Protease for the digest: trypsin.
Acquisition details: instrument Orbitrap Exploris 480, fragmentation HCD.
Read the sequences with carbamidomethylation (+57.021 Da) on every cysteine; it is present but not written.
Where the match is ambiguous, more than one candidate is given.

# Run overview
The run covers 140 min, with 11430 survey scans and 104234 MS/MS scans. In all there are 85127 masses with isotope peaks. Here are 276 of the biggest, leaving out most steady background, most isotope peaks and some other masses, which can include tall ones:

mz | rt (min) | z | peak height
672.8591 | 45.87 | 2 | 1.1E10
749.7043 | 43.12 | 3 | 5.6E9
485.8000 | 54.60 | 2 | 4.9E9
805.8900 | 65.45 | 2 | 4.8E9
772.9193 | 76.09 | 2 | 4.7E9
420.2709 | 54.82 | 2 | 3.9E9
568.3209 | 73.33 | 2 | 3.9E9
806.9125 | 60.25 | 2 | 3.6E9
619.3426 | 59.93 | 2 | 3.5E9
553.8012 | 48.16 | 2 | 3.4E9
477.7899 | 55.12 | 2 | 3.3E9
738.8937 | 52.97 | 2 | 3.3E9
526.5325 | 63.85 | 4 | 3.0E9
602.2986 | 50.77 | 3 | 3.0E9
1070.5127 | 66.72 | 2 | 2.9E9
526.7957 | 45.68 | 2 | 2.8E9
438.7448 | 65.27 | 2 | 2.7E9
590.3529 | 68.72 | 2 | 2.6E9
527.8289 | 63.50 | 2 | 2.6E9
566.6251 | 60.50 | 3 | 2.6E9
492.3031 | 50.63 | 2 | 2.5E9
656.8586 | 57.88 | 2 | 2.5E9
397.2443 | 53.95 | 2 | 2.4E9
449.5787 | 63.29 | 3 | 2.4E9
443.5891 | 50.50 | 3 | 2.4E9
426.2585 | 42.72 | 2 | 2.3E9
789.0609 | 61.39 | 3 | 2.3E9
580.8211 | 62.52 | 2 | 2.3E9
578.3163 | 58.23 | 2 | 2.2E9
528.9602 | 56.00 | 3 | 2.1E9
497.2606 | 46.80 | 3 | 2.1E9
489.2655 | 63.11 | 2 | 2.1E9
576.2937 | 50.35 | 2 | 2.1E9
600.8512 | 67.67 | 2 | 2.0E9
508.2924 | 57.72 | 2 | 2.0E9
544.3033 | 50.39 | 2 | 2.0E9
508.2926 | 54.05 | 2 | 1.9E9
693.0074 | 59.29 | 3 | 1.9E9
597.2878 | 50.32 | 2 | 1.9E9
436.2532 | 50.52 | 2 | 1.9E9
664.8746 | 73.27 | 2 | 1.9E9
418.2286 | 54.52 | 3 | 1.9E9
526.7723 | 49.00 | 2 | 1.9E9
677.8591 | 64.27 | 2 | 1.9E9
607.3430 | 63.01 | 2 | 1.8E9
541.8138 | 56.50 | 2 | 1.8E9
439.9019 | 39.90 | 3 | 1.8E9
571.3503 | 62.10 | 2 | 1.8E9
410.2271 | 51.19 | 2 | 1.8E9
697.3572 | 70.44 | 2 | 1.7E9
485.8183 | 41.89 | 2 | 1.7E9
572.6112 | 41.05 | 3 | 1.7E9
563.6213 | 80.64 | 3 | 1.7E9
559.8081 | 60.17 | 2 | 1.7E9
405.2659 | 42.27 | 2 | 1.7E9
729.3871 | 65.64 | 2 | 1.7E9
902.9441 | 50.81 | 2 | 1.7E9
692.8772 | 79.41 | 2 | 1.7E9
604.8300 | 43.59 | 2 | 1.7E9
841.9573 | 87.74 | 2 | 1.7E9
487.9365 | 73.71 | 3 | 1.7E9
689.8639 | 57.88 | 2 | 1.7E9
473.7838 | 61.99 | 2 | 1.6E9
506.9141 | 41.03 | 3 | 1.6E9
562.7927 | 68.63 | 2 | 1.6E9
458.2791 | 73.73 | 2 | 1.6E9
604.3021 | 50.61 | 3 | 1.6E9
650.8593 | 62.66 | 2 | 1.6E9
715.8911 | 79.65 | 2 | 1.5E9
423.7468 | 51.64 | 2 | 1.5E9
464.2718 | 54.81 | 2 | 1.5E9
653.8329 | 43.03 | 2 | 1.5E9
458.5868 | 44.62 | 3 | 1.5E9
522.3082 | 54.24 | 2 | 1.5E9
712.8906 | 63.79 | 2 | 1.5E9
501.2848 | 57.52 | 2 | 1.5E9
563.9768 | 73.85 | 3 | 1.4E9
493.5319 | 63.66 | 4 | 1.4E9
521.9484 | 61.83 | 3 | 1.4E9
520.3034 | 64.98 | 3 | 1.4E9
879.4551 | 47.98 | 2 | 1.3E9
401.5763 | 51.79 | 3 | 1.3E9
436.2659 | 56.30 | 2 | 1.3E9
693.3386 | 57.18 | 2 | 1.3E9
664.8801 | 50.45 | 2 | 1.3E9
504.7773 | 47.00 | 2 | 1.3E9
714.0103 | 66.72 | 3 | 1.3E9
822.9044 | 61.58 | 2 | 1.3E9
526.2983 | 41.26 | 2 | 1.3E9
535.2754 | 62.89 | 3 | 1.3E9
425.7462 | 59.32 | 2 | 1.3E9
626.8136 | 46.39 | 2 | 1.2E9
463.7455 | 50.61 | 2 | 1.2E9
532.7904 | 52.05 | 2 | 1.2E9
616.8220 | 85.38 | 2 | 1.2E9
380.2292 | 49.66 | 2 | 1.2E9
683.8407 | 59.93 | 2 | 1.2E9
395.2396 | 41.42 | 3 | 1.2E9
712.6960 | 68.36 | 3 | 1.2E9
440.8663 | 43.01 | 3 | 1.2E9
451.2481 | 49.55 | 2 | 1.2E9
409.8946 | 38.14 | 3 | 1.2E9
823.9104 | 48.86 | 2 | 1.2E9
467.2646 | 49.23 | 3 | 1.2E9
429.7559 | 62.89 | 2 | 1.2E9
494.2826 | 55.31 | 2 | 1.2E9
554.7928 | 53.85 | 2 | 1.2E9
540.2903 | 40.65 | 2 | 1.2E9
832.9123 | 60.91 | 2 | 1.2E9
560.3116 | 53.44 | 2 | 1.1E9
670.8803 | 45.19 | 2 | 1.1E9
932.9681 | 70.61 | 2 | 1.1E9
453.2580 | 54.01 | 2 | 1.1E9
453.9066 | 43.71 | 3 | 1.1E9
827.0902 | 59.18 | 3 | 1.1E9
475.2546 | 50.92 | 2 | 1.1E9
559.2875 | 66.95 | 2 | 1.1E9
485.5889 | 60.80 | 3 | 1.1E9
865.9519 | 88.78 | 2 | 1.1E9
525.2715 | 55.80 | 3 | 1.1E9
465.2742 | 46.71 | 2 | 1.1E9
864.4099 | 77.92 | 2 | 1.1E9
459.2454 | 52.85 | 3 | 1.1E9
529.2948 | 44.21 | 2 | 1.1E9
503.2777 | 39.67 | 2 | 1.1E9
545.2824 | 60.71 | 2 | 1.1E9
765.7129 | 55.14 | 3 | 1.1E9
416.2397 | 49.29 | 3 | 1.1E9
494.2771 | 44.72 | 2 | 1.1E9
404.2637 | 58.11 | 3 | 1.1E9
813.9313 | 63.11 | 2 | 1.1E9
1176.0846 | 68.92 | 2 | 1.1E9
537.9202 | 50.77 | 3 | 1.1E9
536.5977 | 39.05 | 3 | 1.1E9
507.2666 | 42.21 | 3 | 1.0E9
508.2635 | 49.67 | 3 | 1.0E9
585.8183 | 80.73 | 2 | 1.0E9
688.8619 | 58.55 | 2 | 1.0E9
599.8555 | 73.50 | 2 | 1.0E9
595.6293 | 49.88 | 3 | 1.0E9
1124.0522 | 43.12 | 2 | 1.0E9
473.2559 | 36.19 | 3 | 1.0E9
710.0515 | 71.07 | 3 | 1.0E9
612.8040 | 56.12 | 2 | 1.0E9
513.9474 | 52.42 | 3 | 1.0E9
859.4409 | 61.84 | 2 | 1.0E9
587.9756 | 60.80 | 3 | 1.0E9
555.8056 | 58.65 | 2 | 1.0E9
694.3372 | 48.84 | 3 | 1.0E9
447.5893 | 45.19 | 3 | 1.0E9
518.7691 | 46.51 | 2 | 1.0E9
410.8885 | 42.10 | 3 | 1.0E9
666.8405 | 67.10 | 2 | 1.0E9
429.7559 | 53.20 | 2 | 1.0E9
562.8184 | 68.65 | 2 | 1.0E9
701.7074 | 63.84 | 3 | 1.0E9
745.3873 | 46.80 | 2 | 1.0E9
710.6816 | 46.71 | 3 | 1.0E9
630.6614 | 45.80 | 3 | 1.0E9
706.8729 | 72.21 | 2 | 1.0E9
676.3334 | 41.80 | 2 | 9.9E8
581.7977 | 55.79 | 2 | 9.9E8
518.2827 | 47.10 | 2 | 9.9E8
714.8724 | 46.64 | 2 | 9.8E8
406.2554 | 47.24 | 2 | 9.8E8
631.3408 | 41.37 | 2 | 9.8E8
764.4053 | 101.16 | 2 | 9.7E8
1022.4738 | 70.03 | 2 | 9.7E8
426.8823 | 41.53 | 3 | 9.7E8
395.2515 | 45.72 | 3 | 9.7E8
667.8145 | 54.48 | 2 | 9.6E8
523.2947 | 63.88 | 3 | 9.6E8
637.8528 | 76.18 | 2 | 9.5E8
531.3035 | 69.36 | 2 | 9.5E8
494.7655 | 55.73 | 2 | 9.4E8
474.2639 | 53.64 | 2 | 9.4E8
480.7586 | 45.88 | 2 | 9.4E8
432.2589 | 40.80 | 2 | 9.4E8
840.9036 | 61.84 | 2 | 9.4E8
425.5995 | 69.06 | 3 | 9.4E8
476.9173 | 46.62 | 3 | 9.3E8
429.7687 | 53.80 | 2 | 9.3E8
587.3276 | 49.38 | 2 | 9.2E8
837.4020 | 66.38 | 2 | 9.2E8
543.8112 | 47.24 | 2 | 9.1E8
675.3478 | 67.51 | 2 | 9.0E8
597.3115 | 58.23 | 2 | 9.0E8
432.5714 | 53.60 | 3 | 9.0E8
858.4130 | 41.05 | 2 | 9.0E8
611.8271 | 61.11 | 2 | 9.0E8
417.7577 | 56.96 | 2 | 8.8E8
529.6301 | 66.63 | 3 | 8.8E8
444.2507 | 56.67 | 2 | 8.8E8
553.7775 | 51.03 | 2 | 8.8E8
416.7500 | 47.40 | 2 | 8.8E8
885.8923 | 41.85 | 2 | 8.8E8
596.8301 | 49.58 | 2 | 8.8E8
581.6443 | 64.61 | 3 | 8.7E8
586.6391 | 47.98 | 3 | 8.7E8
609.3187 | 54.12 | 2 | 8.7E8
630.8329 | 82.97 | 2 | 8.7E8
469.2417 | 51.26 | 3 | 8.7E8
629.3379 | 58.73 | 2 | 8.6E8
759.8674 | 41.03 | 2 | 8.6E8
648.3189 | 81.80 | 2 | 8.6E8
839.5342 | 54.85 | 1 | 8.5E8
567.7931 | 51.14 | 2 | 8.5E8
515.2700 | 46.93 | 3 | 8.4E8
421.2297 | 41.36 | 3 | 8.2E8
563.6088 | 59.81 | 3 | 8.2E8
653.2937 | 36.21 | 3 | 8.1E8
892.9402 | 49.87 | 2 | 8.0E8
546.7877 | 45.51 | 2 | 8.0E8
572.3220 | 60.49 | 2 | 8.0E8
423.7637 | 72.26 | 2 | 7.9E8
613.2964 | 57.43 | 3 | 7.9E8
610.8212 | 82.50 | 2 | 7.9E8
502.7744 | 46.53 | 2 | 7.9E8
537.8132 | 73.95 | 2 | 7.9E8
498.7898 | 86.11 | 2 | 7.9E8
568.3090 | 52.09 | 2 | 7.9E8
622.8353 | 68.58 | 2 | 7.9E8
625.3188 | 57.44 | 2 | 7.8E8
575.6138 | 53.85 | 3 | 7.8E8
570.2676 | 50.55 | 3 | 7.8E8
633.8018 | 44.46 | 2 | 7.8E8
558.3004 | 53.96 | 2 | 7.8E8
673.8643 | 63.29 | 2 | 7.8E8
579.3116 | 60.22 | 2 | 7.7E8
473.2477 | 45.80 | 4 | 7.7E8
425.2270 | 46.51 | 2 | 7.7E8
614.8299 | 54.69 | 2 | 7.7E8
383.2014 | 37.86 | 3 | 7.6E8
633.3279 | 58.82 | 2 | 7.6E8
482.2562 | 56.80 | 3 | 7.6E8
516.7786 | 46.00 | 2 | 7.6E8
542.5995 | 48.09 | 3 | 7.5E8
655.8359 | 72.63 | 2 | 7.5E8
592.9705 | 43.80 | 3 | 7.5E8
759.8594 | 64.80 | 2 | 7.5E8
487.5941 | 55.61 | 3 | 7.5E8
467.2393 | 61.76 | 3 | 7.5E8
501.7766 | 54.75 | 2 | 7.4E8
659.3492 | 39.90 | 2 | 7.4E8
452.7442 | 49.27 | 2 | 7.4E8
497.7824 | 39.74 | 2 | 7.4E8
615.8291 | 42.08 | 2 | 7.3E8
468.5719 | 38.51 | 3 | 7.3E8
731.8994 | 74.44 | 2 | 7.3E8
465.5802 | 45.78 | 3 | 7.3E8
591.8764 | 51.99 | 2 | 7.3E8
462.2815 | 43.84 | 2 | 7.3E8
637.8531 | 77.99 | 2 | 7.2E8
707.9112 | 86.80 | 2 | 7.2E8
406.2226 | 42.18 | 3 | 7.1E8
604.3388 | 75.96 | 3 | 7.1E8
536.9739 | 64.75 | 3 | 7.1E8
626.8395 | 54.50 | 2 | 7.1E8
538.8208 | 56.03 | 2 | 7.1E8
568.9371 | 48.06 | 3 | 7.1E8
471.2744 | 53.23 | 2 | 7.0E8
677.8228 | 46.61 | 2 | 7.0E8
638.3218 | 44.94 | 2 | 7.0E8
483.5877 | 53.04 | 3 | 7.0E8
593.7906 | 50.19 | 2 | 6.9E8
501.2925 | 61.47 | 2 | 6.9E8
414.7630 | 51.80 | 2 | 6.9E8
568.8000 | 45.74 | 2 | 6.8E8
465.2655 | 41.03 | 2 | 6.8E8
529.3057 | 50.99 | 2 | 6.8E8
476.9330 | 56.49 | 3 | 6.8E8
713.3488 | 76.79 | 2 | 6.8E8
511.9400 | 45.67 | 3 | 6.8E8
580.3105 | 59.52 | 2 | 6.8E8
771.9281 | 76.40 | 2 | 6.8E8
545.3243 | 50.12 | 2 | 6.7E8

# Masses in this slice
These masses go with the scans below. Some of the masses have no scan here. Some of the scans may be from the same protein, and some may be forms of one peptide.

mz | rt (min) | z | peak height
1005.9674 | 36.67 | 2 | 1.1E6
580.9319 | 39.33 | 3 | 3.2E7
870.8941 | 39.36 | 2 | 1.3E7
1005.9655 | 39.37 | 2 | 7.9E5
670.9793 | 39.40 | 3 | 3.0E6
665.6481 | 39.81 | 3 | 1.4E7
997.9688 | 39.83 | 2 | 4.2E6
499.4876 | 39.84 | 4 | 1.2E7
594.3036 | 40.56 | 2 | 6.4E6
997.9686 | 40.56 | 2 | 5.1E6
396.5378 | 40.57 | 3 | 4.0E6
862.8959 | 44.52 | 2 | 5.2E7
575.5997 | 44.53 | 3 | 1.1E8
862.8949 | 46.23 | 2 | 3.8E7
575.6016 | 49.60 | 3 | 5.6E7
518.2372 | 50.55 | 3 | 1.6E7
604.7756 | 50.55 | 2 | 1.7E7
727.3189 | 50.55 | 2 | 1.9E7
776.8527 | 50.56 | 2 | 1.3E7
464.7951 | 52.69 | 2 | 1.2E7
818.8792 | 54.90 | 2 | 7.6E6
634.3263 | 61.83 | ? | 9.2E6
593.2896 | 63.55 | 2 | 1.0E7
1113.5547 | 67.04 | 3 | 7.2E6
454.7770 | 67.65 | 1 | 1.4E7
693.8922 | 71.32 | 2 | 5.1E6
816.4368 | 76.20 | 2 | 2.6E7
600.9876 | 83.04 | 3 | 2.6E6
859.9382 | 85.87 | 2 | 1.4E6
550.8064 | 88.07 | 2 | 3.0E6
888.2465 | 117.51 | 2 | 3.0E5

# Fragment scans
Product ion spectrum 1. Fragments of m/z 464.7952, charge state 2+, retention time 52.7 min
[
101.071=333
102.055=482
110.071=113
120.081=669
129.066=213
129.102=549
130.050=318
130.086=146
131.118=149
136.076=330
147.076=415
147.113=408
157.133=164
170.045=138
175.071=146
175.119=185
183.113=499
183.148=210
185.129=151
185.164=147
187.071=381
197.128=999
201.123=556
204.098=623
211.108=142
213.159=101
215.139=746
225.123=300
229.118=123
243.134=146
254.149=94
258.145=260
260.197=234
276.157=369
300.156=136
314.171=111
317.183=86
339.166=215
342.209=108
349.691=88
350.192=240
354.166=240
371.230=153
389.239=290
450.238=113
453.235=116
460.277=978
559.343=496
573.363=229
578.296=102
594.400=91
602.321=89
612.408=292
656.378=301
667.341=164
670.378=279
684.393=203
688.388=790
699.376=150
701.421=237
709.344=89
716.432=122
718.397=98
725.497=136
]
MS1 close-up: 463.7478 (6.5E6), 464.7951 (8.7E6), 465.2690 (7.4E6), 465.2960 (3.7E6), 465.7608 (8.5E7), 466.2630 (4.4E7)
Explained peaks:
y1 147.076
y2 204.098
y3 317.183
b6 612.408
b7 725.497
y1-H2O 129.066
y1-NH3 130.050
y2-NH3 187.071
y3-NH3 300.156
y7-NH3 670.378
b6-H2O 594.400
imm. Q 101.071
Peptide matches:
- KIVATVIGQ (confidence 90%)

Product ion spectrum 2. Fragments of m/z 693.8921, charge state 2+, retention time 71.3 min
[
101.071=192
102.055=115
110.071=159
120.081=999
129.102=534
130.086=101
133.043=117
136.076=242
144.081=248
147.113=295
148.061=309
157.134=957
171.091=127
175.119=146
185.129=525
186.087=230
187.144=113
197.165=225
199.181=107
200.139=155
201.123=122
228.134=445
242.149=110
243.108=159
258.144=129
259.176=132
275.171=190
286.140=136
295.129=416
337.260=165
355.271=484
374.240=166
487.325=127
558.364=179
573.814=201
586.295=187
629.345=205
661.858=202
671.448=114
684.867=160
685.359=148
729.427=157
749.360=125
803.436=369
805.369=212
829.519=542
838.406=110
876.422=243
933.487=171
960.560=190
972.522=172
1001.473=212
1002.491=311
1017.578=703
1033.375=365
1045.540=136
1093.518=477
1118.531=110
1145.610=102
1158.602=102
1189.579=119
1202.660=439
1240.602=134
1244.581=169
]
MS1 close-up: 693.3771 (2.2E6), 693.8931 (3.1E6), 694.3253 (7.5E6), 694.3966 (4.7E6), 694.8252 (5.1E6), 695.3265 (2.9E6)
Explained peaks:
y1 147.113
y2 275.171
y3 374.240
y4 487.325
y5 558.364
y6 671.448
y8 829.519
y9 960.560
y10 1017.578
y12 1202.660
b2 185.129
b3 242.149
y1-H2O 129.102
y1-NH3 130.086
y2-NH3 258.144
a2 157.134
int GQG 243.108
imm. Q 101.071
Peptide matches:
- AIGQGMGTLALVQK (confidence 99%)
Likely co-fragmented peptide: KLLPTCYGCFE [z=2] - y1 148.061, y2 295.129, b3 355.271, b8 933.487, y8 1033.375, b9 1093.518

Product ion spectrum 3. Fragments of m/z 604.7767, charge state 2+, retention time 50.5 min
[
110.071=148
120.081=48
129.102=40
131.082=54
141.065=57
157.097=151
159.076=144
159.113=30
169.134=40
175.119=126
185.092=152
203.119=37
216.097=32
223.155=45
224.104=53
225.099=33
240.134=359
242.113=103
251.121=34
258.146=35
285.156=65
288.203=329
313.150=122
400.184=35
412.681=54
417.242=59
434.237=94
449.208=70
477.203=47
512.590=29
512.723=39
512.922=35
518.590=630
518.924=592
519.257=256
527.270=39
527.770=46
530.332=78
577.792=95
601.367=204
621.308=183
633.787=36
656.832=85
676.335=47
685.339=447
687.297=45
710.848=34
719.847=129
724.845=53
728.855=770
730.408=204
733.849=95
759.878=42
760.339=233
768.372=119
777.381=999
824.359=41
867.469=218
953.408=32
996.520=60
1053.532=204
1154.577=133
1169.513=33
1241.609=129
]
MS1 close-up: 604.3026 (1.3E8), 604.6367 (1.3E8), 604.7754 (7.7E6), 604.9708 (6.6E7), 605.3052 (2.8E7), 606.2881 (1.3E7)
Explained peaks: none made
Peptide matches: not identified

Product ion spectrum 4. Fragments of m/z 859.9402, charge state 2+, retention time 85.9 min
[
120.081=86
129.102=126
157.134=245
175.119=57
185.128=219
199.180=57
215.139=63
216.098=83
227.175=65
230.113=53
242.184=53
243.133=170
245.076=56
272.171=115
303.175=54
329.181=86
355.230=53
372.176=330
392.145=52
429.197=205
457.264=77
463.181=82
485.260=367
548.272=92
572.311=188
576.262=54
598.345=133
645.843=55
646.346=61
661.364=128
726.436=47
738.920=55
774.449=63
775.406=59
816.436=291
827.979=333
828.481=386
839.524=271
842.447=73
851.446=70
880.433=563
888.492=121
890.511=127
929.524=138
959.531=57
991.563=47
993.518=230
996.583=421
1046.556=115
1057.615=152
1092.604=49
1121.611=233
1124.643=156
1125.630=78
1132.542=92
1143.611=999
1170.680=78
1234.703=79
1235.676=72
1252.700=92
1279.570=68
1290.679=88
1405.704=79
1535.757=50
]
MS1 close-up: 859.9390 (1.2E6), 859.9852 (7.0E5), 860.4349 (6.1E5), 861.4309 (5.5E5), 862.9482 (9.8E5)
Explained peaks:
y1 175.119
y3 303.175
y7 661.364
y8 774.449
y9 888.492
y10 959.531
y11 1046.556
y12 1143.611
y12++ 572.311
y13 1290.679
y13++ 645.843
y14 1405.704
b2 185.128
b4 429.197
b5 576.262
a2 157.134
a5 548.272
int EDF 392.145
imm. F 120.081
y13++ 13C 646.346
Peptide matches:
- AIEDFPSANLSSALAGR (confidence 99%)
Likely co-fragmented peptide: IEELIKLPYLANM[Oxidation]R [z=2] - b2 243.133, b3 372.176, b4 485.260, b5 598.345, b6 726.436, b7 839.524, y7 880.433, y8 993.518, y9 1121.611, y10 1234.703

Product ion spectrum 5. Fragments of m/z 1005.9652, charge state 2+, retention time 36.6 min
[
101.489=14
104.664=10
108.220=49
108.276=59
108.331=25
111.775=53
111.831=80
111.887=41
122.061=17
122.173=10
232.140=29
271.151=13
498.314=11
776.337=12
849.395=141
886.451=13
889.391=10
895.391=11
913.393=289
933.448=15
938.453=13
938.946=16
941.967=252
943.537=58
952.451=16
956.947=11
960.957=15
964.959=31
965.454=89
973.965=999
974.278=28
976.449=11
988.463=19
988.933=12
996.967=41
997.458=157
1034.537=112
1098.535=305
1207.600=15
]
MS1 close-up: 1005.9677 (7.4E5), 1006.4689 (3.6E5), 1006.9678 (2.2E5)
Explained peaks:
y2 232.140
y8 776.337
y9 913.393
b2 271.151
b10 1098.535
y9-CH4SO 849.395
y9-H2O 895.391
b10-CH4SO 1034.537
prec-CH4SO++ 973.965
prec-H2O++ 996.967
prec-NH3++ 997.458
Peptide matches:
- NRGVVM[Oxidation]NPVDHPM[Oxidation]GGGEGR (confidence 60%)
- anything else (confidence 40%)

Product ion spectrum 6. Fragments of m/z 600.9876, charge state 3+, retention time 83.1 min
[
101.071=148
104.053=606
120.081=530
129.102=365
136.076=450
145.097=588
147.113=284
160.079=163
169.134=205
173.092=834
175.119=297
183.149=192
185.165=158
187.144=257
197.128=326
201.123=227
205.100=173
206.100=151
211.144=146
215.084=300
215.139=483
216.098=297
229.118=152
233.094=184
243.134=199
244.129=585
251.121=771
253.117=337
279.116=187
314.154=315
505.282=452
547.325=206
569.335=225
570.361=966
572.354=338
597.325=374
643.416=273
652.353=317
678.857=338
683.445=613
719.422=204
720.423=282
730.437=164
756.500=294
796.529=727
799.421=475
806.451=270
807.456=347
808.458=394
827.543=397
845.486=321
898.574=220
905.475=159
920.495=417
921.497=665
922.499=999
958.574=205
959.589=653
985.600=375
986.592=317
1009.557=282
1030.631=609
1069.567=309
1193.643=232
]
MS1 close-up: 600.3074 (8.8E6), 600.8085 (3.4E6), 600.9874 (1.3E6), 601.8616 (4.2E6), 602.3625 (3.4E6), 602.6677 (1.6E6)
Explained peaks:
y1 175.119
y6 652.353
y7 799.421
y9 1009.557
y9++ 505.282
y11 1193.643
y11++ 597.325
y12++ 678.857
b2 233.094
b2-H2O 215.084
b3-H2O 314.154
a2 205.100
imm. M 104.053
imm. F 120.081
imm. Y 136.076
Peptide matches:
- MTVIYPSPIFGPVHSR (confidence 90%)
Likely co-fragmented peptide: TAAYLLPVLNK [z=2] - y1 147.113, b2 173.092, b3 244.129, y5 570.361, y6 683.445, y7 796.529, y8 959.589, y9 1030.631

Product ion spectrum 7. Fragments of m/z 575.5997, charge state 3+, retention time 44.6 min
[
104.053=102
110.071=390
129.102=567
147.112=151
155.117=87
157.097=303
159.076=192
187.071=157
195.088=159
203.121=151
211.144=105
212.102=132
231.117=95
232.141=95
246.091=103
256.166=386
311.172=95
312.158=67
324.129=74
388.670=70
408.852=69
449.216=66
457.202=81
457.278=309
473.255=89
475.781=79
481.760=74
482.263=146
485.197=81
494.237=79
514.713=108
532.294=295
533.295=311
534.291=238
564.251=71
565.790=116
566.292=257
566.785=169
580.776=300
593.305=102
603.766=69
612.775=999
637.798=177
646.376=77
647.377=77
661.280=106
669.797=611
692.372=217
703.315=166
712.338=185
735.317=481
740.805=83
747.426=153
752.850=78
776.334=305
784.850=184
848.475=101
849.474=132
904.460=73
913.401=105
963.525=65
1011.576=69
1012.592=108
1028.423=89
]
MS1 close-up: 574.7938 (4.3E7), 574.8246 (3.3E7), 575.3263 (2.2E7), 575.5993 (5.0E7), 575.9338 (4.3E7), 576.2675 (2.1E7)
Explained peaks:
y2 232.141
y8 776.334
y8++ 388.670
y9 913.401
y9++ 457.202
y10 1028.423
y10++ 514.713
y11++ 564.251
y12++ 612.775
y13++ 669.797
y14++ 735.317
y15++ 784.850
b2 157.097
b3 256.166
y7-H2O 661.280
y8-CH4SO 712.338
y12-CH4SO++ 580.776
y12-H2O++ 603.766
y13-CH4SO++ 637.798
y14-CH4SO++ 703.315
y15-CH4SO++ 752.850
a2 129.102
int GE-CO 159.076
int GE 187.071
int VM-CO 203.121
int NP 212.102
int VM 231.117
int MN 246.091
int NPV 311.172
int PVD 312.158
int PVDH 449.216
imm. M 104.053
imm. H 110.071
Peptide matches:
- GVVMNPVDHPM[Oxidation]GGGEGR (confidence 99%)

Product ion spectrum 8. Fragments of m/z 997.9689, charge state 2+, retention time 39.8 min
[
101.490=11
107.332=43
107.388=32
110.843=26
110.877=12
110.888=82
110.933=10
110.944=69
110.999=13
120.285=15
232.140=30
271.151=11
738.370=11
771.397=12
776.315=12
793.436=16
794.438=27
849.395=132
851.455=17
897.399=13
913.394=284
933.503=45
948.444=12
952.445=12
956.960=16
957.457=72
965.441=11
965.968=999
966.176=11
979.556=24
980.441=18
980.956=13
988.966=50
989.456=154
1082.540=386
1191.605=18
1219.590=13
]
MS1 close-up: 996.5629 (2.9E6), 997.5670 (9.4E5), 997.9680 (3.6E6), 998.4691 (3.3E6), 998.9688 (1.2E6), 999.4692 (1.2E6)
Explained peaks:
y2 232.140
y9 913.394
b2 271.151
b7 771.397
b10 1082.540
b11 1219.590
y9-CH4SO 849.395
a11 1191.605
prec-CH4SO++ 965.968
prec-H2O++ 988.966
prec-NH3++ 989.456
Peptide matches:
- NRGVVMNPVDHPM[Oxidation]GGGEGR (confidence 90%)

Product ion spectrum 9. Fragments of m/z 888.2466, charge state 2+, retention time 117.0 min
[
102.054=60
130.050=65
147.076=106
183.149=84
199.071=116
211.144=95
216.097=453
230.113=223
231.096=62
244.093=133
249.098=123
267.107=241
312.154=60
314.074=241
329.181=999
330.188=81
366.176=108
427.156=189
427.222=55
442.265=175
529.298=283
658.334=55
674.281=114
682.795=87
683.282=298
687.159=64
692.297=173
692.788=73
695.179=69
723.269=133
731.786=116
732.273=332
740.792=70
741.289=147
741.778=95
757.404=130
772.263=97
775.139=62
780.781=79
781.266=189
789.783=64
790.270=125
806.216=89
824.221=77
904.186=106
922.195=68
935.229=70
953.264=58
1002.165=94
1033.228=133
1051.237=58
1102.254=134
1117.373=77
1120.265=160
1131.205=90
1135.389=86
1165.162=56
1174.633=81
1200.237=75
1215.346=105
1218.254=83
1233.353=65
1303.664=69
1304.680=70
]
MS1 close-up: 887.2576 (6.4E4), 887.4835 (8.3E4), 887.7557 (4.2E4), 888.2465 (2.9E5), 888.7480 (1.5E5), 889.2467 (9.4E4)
Explained peaks: none made
Peptide matches: not identified

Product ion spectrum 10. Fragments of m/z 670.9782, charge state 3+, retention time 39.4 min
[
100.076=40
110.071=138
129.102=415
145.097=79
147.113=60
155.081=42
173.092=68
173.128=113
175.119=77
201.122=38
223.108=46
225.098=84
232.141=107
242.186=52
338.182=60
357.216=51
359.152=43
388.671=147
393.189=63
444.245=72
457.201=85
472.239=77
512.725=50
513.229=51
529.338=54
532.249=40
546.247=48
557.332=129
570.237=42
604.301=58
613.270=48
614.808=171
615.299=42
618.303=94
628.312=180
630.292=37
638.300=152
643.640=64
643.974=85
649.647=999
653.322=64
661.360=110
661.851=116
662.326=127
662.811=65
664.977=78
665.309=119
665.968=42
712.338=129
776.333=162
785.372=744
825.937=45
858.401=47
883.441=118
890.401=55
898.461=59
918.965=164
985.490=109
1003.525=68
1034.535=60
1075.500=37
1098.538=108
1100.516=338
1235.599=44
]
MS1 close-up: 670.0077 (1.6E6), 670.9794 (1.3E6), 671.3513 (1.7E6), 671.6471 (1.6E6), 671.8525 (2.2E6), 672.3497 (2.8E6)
Against scan 8, this peptide measures about 15.99 Da heavier. The peaks in common include scan 8's y2. Shifted by that mass: scan 8's b10 to 1098.538, b11 to 1235.599.
Explained peaks:
y1 175.119
y2 232.141
y6 532.249
y8 776.333
y8++ 388.671
y9++ 457.201
b10 1098.538
b11 1235.599
b11++ 618.303
b17++ 890.401
y8-CH4SO 712.338
b10-CH4SO 1034.535
prec-CH4SO+++ 649.647
prec-H2O+++ 664.977
prec-NH3+++ 665.309
imm. H 110.071
Peptide matches:
- NRGVVM[Oxidation]NPVDHPM[Oxidation]GGGEGR (confidence 90%)
Likely co-fragmented peptide: IKDSLPTGSMHR [z=2] - b2 242.186, b3 357.216, b4 444.245, b5 557.332, y7 785.372, y8 898.461, y9 985.490, y10 1100.516

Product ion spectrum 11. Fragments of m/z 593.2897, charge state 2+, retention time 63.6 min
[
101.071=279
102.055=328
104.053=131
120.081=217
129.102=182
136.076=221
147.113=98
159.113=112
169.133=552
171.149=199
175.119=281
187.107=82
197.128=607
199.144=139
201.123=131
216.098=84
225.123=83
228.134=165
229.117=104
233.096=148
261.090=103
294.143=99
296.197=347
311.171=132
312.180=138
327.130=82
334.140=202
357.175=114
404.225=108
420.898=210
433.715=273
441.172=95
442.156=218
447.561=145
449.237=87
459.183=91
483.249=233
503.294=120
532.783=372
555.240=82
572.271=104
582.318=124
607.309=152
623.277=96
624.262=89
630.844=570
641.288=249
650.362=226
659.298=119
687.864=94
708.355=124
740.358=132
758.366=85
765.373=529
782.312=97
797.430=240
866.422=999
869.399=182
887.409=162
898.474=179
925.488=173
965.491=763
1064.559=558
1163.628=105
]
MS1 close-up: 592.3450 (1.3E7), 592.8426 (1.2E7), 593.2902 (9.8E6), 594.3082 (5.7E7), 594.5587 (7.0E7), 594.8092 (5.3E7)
Explained peaks:
y1 175.119
y3 404.225
y4 503.294
y5 650.362
y6 797.430
y7 925.488
b2 261.090
a2 233.096
imm. Q 101.071
imm. E 102.055
imm. M 104.053
imm. F 120.081
Peptide matches:
- MEQFFVTQR (confidence 90%)

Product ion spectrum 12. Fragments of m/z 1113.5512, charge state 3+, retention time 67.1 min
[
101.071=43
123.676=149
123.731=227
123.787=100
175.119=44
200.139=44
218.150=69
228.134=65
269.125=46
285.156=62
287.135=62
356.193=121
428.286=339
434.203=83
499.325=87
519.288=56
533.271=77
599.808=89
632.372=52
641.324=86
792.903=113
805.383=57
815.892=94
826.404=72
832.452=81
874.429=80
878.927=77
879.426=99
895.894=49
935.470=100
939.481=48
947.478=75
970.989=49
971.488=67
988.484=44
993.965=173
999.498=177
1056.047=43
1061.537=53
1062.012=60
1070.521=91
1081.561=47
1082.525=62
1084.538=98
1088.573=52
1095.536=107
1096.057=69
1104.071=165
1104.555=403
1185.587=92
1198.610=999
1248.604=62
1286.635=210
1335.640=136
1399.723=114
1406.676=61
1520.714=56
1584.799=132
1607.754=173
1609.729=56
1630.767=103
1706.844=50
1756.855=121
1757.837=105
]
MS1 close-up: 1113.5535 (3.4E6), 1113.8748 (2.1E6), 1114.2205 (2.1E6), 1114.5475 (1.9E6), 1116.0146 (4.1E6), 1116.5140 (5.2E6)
Explained peaks: none made
Peptide matches: no reliable match

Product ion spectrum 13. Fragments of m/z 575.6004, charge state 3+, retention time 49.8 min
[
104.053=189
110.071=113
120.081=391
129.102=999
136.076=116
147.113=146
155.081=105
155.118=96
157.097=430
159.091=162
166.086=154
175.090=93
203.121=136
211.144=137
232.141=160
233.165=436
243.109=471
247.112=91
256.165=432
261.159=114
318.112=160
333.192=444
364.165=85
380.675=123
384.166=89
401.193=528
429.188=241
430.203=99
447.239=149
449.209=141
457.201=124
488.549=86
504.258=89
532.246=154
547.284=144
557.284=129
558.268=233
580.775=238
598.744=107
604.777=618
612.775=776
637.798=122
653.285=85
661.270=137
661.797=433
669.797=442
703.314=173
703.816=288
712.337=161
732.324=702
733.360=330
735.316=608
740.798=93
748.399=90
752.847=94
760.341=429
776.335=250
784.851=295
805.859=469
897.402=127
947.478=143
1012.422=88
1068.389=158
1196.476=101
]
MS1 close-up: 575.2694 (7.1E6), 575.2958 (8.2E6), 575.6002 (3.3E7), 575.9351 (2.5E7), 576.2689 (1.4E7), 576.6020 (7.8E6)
Same precursor as scan 7, but 5 min later. A modification may sit on another residue here, which would move the fragments between the two sites. The peaks in common include that scan's b2, b3, y2, y14++ and y15++.
Explained peaks:
y2 232.141
y6 532.246
y8 760.341
y8++ 380.675
y9 897.402
y10 1012.422
y12++ 604.777
y13++ 661.797
y14++ 735.316
y15++ 784.851
b2 157.097
b3 256.165
y13-NH3++ 653.285
y14-CH4SO++ 703.314
y15-CH4SO++ 752.847
y15-NH3++ 776.335
a2 129.102
imm. M 104.053
imm. H 110.071
y14-CH4SO++ 13C 703.816
Peptide matches:
- GVVM[Oxidation]NPVDHPMGGGEGR (confidence 98%)

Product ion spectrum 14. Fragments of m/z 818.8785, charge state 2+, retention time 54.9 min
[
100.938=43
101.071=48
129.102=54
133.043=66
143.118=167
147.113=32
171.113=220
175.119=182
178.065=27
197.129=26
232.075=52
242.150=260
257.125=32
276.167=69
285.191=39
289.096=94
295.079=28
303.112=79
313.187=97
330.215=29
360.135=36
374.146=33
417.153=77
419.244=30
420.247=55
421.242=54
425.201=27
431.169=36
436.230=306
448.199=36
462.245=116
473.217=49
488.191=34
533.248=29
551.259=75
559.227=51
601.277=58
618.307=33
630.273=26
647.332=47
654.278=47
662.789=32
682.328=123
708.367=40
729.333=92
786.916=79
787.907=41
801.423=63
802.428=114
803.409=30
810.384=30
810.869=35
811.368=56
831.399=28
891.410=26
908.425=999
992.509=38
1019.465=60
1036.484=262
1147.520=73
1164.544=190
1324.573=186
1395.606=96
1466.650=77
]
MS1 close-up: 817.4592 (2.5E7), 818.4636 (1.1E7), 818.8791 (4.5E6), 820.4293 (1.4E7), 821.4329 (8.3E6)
Explained peaks:
y1 175.119
y2 276.167
y3 462.245
y5 682.328
y6 811.368
y7 908.425
y8 1036.484
y9 1164.544
y10 1324.573
y10++ 662.789
y11 1395.606
y12 1466.650
b2 171.113
b3 242.150
b4 313.187
b5 473.217
b6 601.277
b7 729.333
y8-NH3 1019.465
y9-NH3 1147.520
y10-NH3++ 654.278
a2 143.118
a4 285.191
int AC 232.075
int QQ 257.125
int CQ 289.096
int AAC 303.112
int ACQ 360.135
int CQQ 417.153
int AACQ 431.169
int ACQQ 488.191
imm. Q 101.071
imm. C(cam) 133.043
Peptide matches:
- AVAACQQPEGYWTR (confidence 99%)

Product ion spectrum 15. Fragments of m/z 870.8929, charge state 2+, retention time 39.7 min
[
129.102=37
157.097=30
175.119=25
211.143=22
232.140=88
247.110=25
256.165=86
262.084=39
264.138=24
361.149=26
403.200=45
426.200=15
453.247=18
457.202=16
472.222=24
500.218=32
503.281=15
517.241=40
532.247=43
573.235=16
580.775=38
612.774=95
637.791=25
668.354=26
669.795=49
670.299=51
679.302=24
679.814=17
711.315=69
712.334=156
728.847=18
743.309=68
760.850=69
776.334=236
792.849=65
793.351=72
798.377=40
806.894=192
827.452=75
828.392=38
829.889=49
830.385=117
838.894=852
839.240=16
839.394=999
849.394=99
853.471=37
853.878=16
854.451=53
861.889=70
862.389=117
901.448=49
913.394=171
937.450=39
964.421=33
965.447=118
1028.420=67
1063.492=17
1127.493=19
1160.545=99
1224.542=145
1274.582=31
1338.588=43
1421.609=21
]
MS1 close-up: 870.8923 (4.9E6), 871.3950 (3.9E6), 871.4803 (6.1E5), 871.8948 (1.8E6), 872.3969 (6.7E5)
Against scan 13, this peptide measures about 15.99 Da heavier. Shared peaks include scan 13's b2, b3, y2 and y6. Shifted by that mass, divided by the ion's charge: that scan's y8 to 776.334, y9 to 913.394, y10 to 1028.420, y12++ to 612.774, y13++ to 669.795.
Explained peaks:
y1 175.119
y2 232.140
y6 532.247
y8 776.334
y9 913.394
y9++ 457.202
y10 1028.420
y11 1127.493
y12 1224.542
y12++ 612.774
y13 1338.588
y13++ 669.795
y14++ 743.309
y15++ 792.849
b2 157.097
b3 256.165
b4 403.200
b5 517.241
b8 828.392
b9 965.447
y8-CH4SO 712.334
y9-CH4SO 849.394
y10-CH4SO 964.421
y11-CH4SO 1063.492
y12-CH4SO 1160.545
y12-CH4SO++ 580.775
y13-CH4SO 1274.582
y14-CH4SO++ 711.315
y15-CH4SO++ 760.850
b5-CH4SO 453.247
b5-NH3 500.218
b9-CH4SO 901.448
a2 129.102
a9 937.450
prec-CH4SO++ 838.894
prec-H2O++ 861.889
int M[Oxidation]GG 262.084
int NPVD 426.200
y13++ 13C 670.299
y15++ 13C 793.351
prec-CH4SO++ 13C 839.394
prec-H2O++ 13C 862.389
Peptide matches:
- GVVM[Oxidation]NPVDHPM[Oxidation]GGGEGR (confidence 99%)

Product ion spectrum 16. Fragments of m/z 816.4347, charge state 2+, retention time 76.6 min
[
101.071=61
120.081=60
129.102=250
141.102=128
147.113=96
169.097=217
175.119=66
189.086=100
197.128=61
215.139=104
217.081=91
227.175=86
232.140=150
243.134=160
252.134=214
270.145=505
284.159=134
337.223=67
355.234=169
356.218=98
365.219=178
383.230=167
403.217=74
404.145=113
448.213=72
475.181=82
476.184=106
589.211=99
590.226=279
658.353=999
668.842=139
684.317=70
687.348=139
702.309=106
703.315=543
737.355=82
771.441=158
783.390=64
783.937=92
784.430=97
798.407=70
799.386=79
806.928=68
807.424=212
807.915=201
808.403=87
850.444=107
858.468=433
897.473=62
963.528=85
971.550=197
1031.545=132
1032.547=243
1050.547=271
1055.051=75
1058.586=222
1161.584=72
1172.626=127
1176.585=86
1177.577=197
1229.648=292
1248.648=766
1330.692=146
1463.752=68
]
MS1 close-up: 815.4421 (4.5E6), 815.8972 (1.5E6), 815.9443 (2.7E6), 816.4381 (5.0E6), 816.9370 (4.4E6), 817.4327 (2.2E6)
Explained peaks:
y1 175.119
y2 232.140
y4 448.213
y6 658.353
y7 771.441
y8 858.468
y9 971.550
y10 1058.586
y11 1172.626
y12 1229.648
y13 1330.692
b2 189.086
b4 403.217
b3-H2O 284.159
prec-H2O++ 807.424
prec-NH3++ 807.915
Peptide matches:
- STLTGNSLSIPITDGR (confidence 99%)

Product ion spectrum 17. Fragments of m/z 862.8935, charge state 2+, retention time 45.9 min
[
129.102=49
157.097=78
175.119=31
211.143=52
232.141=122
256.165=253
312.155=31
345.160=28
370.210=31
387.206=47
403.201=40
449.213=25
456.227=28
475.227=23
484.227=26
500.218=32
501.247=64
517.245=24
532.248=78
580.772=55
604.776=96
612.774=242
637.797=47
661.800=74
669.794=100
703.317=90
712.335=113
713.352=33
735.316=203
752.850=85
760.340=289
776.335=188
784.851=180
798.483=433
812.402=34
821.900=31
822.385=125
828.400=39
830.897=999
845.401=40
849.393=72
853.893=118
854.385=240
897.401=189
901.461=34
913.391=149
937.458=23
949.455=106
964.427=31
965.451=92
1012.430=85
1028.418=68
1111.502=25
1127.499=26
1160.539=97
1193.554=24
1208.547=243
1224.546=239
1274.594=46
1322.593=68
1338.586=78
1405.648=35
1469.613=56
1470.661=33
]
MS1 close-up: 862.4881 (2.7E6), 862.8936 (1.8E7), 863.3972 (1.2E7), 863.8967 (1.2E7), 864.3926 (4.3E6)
Same neutral mass as scan 7, at another charge. A modification may sit on another residue here, which would move the fragments between the two sites. Shared peaks include that scan's b2, b3, y2, y14++ and y15++.
Explained peaks:
y1 175.119
y2 232.141
y5 475.227
y6 532.248
y8 760.340
y9 897.401
y10 1012.430
y11 1111.502
y12 1208.547
y12++ 604.776
y13 1322.593
y13++ 661.800
y14++ 735.316
y15++ 784.851
b2 157.097
b3 256.165
b4 403.201
b5 517.245
b8 828.400
b9 965.451
b11 1193.554
y14-CH4SO++ 703.317
y15-CH4SO++ 752.850
y15-NH3++ 776.335
b5-NH3 500.218
a2 129.102
a9 937.458
prec-CH4SO++ 830.897
prec-H2O++ 853.893
prec-NH3++ 854.385
int PVD 312.155
int PVDH 449.213
Peptide matches:
- GVVM[Oxidation]NPVDHPMGGGEGR (confidence 75%)
- GVVMNPVDHPM[Oxidation]GGGEGR (confidence 20%)

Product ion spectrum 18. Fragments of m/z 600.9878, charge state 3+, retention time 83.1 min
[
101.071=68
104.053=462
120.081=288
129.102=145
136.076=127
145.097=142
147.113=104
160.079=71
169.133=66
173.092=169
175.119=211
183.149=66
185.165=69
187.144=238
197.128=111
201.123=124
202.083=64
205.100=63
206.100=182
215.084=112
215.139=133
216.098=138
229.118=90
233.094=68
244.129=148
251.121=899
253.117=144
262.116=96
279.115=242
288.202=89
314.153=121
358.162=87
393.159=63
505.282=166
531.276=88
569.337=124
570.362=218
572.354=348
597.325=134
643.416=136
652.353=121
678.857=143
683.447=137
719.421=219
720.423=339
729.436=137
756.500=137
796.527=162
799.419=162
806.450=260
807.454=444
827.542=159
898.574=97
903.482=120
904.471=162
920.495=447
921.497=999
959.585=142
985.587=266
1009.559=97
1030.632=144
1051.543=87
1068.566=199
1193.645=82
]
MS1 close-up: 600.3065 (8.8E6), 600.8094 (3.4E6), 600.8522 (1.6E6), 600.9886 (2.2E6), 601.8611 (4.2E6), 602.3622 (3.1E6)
The same precursor as scan 6 and at about the same time. The peaks in common include scan 6's y1, y6, y7, y9, y9++, y11, y11++ and y12++.
Explained peaks:
y1 175.119
y6 652.353
y7 799.419
y9 1009.559
y9++ 505.282
y11 1193.645
y11++ 597.325
y12++ 678.857
b2 233.094
b2-H2O 215.084
b3-H2O 314.153
a2 205.100
imm. M 104.053
imm. F 120.081
imm. Y 136.076
Peptide matches:
- MTVIYPSPIFGPVHSR (confidence 90%)
Likely co-fragmented peptide: MFNSFGNILR [z=2] - b2 279.115, y2 288.202, b3 393.159, y5 572.354, y6 719.421, y7 806.450, y8 920.495

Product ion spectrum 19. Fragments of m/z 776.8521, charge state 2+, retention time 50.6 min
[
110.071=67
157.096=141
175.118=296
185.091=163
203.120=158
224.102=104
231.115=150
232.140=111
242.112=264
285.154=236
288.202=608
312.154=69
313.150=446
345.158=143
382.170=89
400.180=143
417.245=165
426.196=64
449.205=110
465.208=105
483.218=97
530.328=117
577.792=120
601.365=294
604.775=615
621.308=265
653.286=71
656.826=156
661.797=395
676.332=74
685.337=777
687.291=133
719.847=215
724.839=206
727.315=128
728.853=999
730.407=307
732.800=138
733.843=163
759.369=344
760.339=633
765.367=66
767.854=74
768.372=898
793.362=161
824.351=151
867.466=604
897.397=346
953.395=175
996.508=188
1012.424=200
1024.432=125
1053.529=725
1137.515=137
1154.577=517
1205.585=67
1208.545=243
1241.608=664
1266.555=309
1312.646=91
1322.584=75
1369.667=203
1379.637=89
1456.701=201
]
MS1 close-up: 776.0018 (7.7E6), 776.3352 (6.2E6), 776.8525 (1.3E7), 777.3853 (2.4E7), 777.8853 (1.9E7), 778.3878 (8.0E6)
Compared with scan 13, the neutral mass is about 172.09 Da lighter. Recurring here: that scan's y2, y8, y9, y10, y12++ and y13++.
Explained peaks:
y1 175.118
y2 232.140
y8 760.339
y9 897.397
y9++ 449.205
y10 1012.424
y12 1208.545
y12++ 604.775
y13 1322.584
y13++ 661.797
y14++ 727.315
b2 231.115
b3 345.158
b7 793.362
y13-NH3++ 653.286
a2 203.120
a7 765.367
int PVD 312.154
int NPVD 426.196
imm. H 110.071
Peptide matches:
- VMNPVDHPMGGGEGR (confidence 99%)

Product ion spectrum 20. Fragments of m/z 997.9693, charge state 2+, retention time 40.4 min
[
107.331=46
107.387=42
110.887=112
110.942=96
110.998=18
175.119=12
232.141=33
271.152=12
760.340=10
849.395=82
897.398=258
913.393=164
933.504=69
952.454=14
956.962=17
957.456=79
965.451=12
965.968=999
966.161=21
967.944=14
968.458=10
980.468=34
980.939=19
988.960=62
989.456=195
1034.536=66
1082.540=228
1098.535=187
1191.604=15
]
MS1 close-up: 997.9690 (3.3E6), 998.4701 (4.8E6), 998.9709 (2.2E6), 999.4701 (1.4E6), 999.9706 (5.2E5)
Compared with scan 10, the neutral mass is about 15.99 Da lighter. The peaks in common include scan 10's b10, y1 and y2. Shifted by that mass: scan 10's y8 to 760.340.
Explained peaks:
y1 175.119
y2 232.141
y8 760.340
y9 897.398
b2 271.152
b10 1098.535
b10-CH4SO 1034.536
prec-CH4SO++ 965.968
prec-H2O++ 988.960
prec-NH3++ 989.456
Peptide matches:
- NRGVVM[Oxidation]NPVDHPMGGGEGR (confidence 85%)
- anything else (confidence 15%)

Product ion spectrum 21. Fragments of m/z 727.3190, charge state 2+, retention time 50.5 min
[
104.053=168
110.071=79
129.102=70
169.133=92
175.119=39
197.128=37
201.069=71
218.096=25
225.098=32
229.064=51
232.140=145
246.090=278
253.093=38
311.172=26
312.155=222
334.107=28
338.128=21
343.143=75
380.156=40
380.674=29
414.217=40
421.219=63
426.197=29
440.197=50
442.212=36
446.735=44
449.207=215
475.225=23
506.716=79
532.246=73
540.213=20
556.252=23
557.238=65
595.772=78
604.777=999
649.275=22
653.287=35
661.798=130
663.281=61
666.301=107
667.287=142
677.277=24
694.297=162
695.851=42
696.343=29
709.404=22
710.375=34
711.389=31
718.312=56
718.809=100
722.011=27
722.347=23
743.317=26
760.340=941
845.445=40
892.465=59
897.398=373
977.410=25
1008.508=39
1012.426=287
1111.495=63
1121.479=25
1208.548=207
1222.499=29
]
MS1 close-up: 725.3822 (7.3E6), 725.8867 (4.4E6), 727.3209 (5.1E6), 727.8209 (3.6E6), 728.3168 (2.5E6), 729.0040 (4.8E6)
Compared with scan 19, the neutral mass is about 99.07 Da lighter. The two peak together, so the shorter may have broken off the longer in the ion source. The peaks in common include scan 19's y2, y8, y9, y9++, y10, y12, y12++ and y13++. Moved by the same mass: scan 19's b3 to 246.090 (b2 here), b7 to 694.297 (b6 here).
Explained peaks:
y1 175.119
y2 232.140
y5 475.225
y6 532.246
y7 663.281
y8 760.340
y8++ 380.674
y9 897.398
y9++ 449.207
y10 1012.426
y10++ 506.716
y11 1111.495
y11++ 556.252
y12 1208.548
y12++ 604.777
y13++ 661.798
b2 246.090
b3 343.143
b4 442.212
b5 557.238
b6 694.297
b12 1222.499
y8-NH3 743.317
y9-H2O++ 440.197
y12-H2O++ 595.772
y13-NH3++ 653.287
b2-NH3 229.064
b5-NH3 540.213
b6-NH3 677.277
a2 218.096
a4 414.217
a6 666.301
prec-H2O++ 718.312
prec-NH3++ 718.809
int PV-CO 169.133
int PV 197.128
int DH-CO 225.098
int DH 253.093
int NPV 311.172
int PVD 312.155
int NPVD 426.197
imm. M 104.053
imm. H 110.071
Peptide matches:
- MNPVDHPMGGGEGR (confidence 99%)

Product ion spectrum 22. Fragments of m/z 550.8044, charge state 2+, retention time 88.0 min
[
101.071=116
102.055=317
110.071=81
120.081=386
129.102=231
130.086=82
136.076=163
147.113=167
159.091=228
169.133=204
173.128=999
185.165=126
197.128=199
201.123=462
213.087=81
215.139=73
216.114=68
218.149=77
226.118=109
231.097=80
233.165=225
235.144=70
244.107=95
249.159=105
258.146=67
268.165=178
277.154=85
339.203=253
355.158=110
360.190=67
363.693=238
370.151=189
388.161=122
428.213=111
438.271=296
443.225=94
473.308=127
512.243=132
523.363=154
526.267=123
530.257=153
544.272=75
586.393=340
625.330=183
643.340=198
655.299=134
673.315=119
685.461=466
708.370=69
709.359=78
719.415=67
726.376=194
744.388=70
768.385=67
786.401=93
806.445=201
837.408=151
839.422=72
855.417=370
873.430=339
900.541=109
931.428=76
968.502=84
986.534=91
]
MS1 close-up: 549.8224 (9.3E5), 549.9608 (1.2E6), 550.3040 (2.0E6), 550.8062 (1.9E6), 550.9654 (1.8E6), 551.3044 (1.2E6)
Explained peaks:
y1 147.113
y2 218.149
y5 473.308
y6 586.393
y7 685.461
y1-H2O 129.102
y1-NH3 130.086
y2-NH3 201.123
imm. W 159.091
Peptide matches:
- GDGWVLAALAK (confidence 90%)

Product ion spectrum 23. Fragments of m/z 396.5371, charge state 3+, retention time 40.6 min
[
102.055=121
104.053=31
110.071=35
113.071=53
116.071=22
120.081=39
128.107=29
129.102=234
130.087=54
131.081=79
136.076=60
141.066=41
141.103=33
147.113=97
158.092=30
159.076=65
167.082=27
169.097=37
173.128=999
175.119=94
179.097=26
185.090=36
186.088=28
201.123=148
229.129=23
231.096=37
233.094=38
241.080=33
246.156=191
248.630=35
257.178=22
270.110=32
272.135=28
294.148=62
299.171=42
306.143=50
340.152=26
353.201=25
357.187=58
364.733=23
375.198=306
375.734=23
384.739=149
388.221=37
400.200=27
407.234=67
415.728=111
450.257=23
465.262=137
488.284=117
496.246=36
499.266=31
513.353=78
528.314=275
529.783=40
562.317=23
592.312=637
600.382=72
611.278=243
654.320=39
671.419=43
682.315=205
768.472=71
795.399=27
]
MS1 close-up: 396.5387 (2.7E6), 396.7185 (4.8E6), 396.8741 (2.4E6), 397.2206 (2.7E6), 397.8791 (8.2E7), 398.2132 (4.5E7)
Explained peaks:
y1 175.119
y2 246.156
y3 375.198
y4 488.284
y7++ 415.728
y8++ 465.262
y9++ 529.783
y1-NH3 158.092
y2-NH3 229.129
y3-H2O 357.187
y3-H2O++ 179.097
b2-H2O 241.080
b3-H2O 340.152
b4-H2O 496.246
b4-H2O++ 248.630
b5-H2O 611.278
b5-H2O++ 306.143
b6-H2O 682.315
b7-H2O 795.399
a1 102.055
a2 231.096
Peptide matches:
- EEVRDALEAR (confidence 99%)
Likely co-fragmented peptide: GTEMPASPIRK [z=3] - y1 147.113, b2 159.076, y4 513.353, y5 600.382, y6 671.419, y7 768.472

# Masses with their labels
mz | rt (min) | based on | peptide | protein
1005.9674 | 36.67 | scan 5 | NRGVVM[Oxidation]NPVDHPM[Oxidation]GGGEGR (uncertain) | rplB, if the peptide is right
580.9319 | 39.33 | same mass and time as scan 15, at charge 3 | GVVM[Oxidation]NPVDHPM[Oxidation]GGGEGR | rplB
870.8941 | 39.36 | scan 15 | GVVM[Oxidation]NPVDHPM[Oxidation]GGGEGR | rplB
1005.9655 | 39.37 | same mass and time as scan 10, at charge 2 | NRGVVM[Oxidation]NPVDHPM[Oxidation]GGGEGR | rplB
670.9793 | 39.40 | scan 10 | NRGVVM[Oxidation]NPVDHPM[Oxidation]GGGEGR | rplB
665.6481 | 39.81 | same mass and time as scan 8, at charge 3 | NRGVVMNPVDHPM[Oxidation]GGGEGR | rplB
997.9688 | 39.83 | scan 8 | NRGVVMNPVDHPM[Oxidation]GGGEGR | rplB
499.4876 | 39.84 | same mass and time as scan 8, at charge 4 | NRGVVMNPVDHPM[Oxidation]GGGEGR | rplB
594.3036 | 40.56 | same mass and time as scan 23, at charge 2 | EEVRDALEAR | Radical SAM domain protein (A0A139LIT9)
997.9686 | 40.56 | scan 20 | NRGVVM[Oxidation]NPVDHPMGGGEGR | rplB
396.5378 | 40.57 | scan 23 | EEVRDALEAR | Radical SAM domain protein (A0A139LIT9)
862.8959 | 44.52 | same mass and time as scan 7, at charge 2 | GVVMNPVDHPM[Oxidation]GGGEGR | rplB
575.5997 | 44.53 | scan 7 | GVVMNPVDHPM[Oxidation]GGGEGR | rplB
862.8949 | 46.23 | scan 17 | GVVM[Oxidation]NPVDHPMGGGEGR (site uncertain) | rplB
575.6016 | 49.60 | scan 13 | GVVM[Oxidation]NPVDHPMGGGEGR | rplB
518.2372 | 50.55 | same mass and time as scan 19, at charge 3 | VMNPVDHPMGGGEGR | rplB
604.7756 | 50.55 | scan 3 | not assigned | -
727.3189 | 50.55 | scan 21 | MNPVDHPMGGGEGR | rplB
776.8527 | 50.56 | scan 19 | VMNPVDHPMGGGEGR | rplB
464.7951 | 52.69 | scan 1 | KIVATVIGQ | YjbQ family protein (A0A6N2XD46)
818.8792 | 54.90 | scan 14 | AVAACQQPEGYWTR | Glycoside hydrolase family 88 protein (A0A4Q5HG55)
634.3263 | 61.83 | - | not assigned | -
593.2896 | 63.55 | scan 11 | MEQFFVTQR | YjbQ family protein (A0A6N2XD46)
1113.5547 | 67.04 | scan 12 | not assigned | -
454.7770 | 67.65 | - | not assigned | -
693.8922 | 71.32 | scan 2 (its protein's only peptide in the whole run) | AIGQGMGTLALVQK | RloB domain-containing protein (A0A3E4KRX6) (rests on one peptide)
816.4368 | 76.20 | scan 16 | STLTGNSLSIPITDGR | YjbQ family protein (A0A6N2XD46)
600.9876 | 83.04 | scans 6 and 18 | MTVIYPSPIFGPVHSR | Radical SAM domain protein (A0A139LIT9)
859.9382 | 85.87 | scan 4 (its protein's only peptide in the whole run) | AIEDFPSANLSSALAGR | Vitamin B12 transporter BtuB (A0A6N2T4F8) (rests on one peptide)
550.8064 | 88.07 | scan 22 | GDGWVLAALAK | Glycoside hydrolase family 88 protein (A0A4Q5HG55)
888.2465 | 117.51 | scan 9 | not assigned | -

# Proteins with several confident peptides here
- Scans 1, 11 and 16: 3 peptides of YjbQ family protein (BILFYP9_04560, A0A6N2XD46, Bacteroides intestinalis). These scans cover residues 1-9, 96-111 and 133-141 of its 141 residues.
- Scans 6, 18 and 23: 2 peptides of Radical SAM domain protein (HMPREF2531_02113, A0A139LIT9, Bacteroides intestinalis). These scans cover residues 1-16 and 59-68 of its 257 residues.
- Scans 7, 8, 10, 13, 15, 17, 19, 20 and 21: 4 peptides of Large ribosomal subunit protein uL2 (rplB, A0A3E4L301, Bacteroides intestinalis). These scans cover residues 220-238 of its 274 residues. Scan 5 may belong here too.
- Scans 14 and 22: 2 peptides of Glycoside hydrolase family 88 protein (EAJ06_06950, A0A4Q5HG55, Bacteroides intestinalis). These scans cover residues 226-236 and 261-274 of its 374 residues.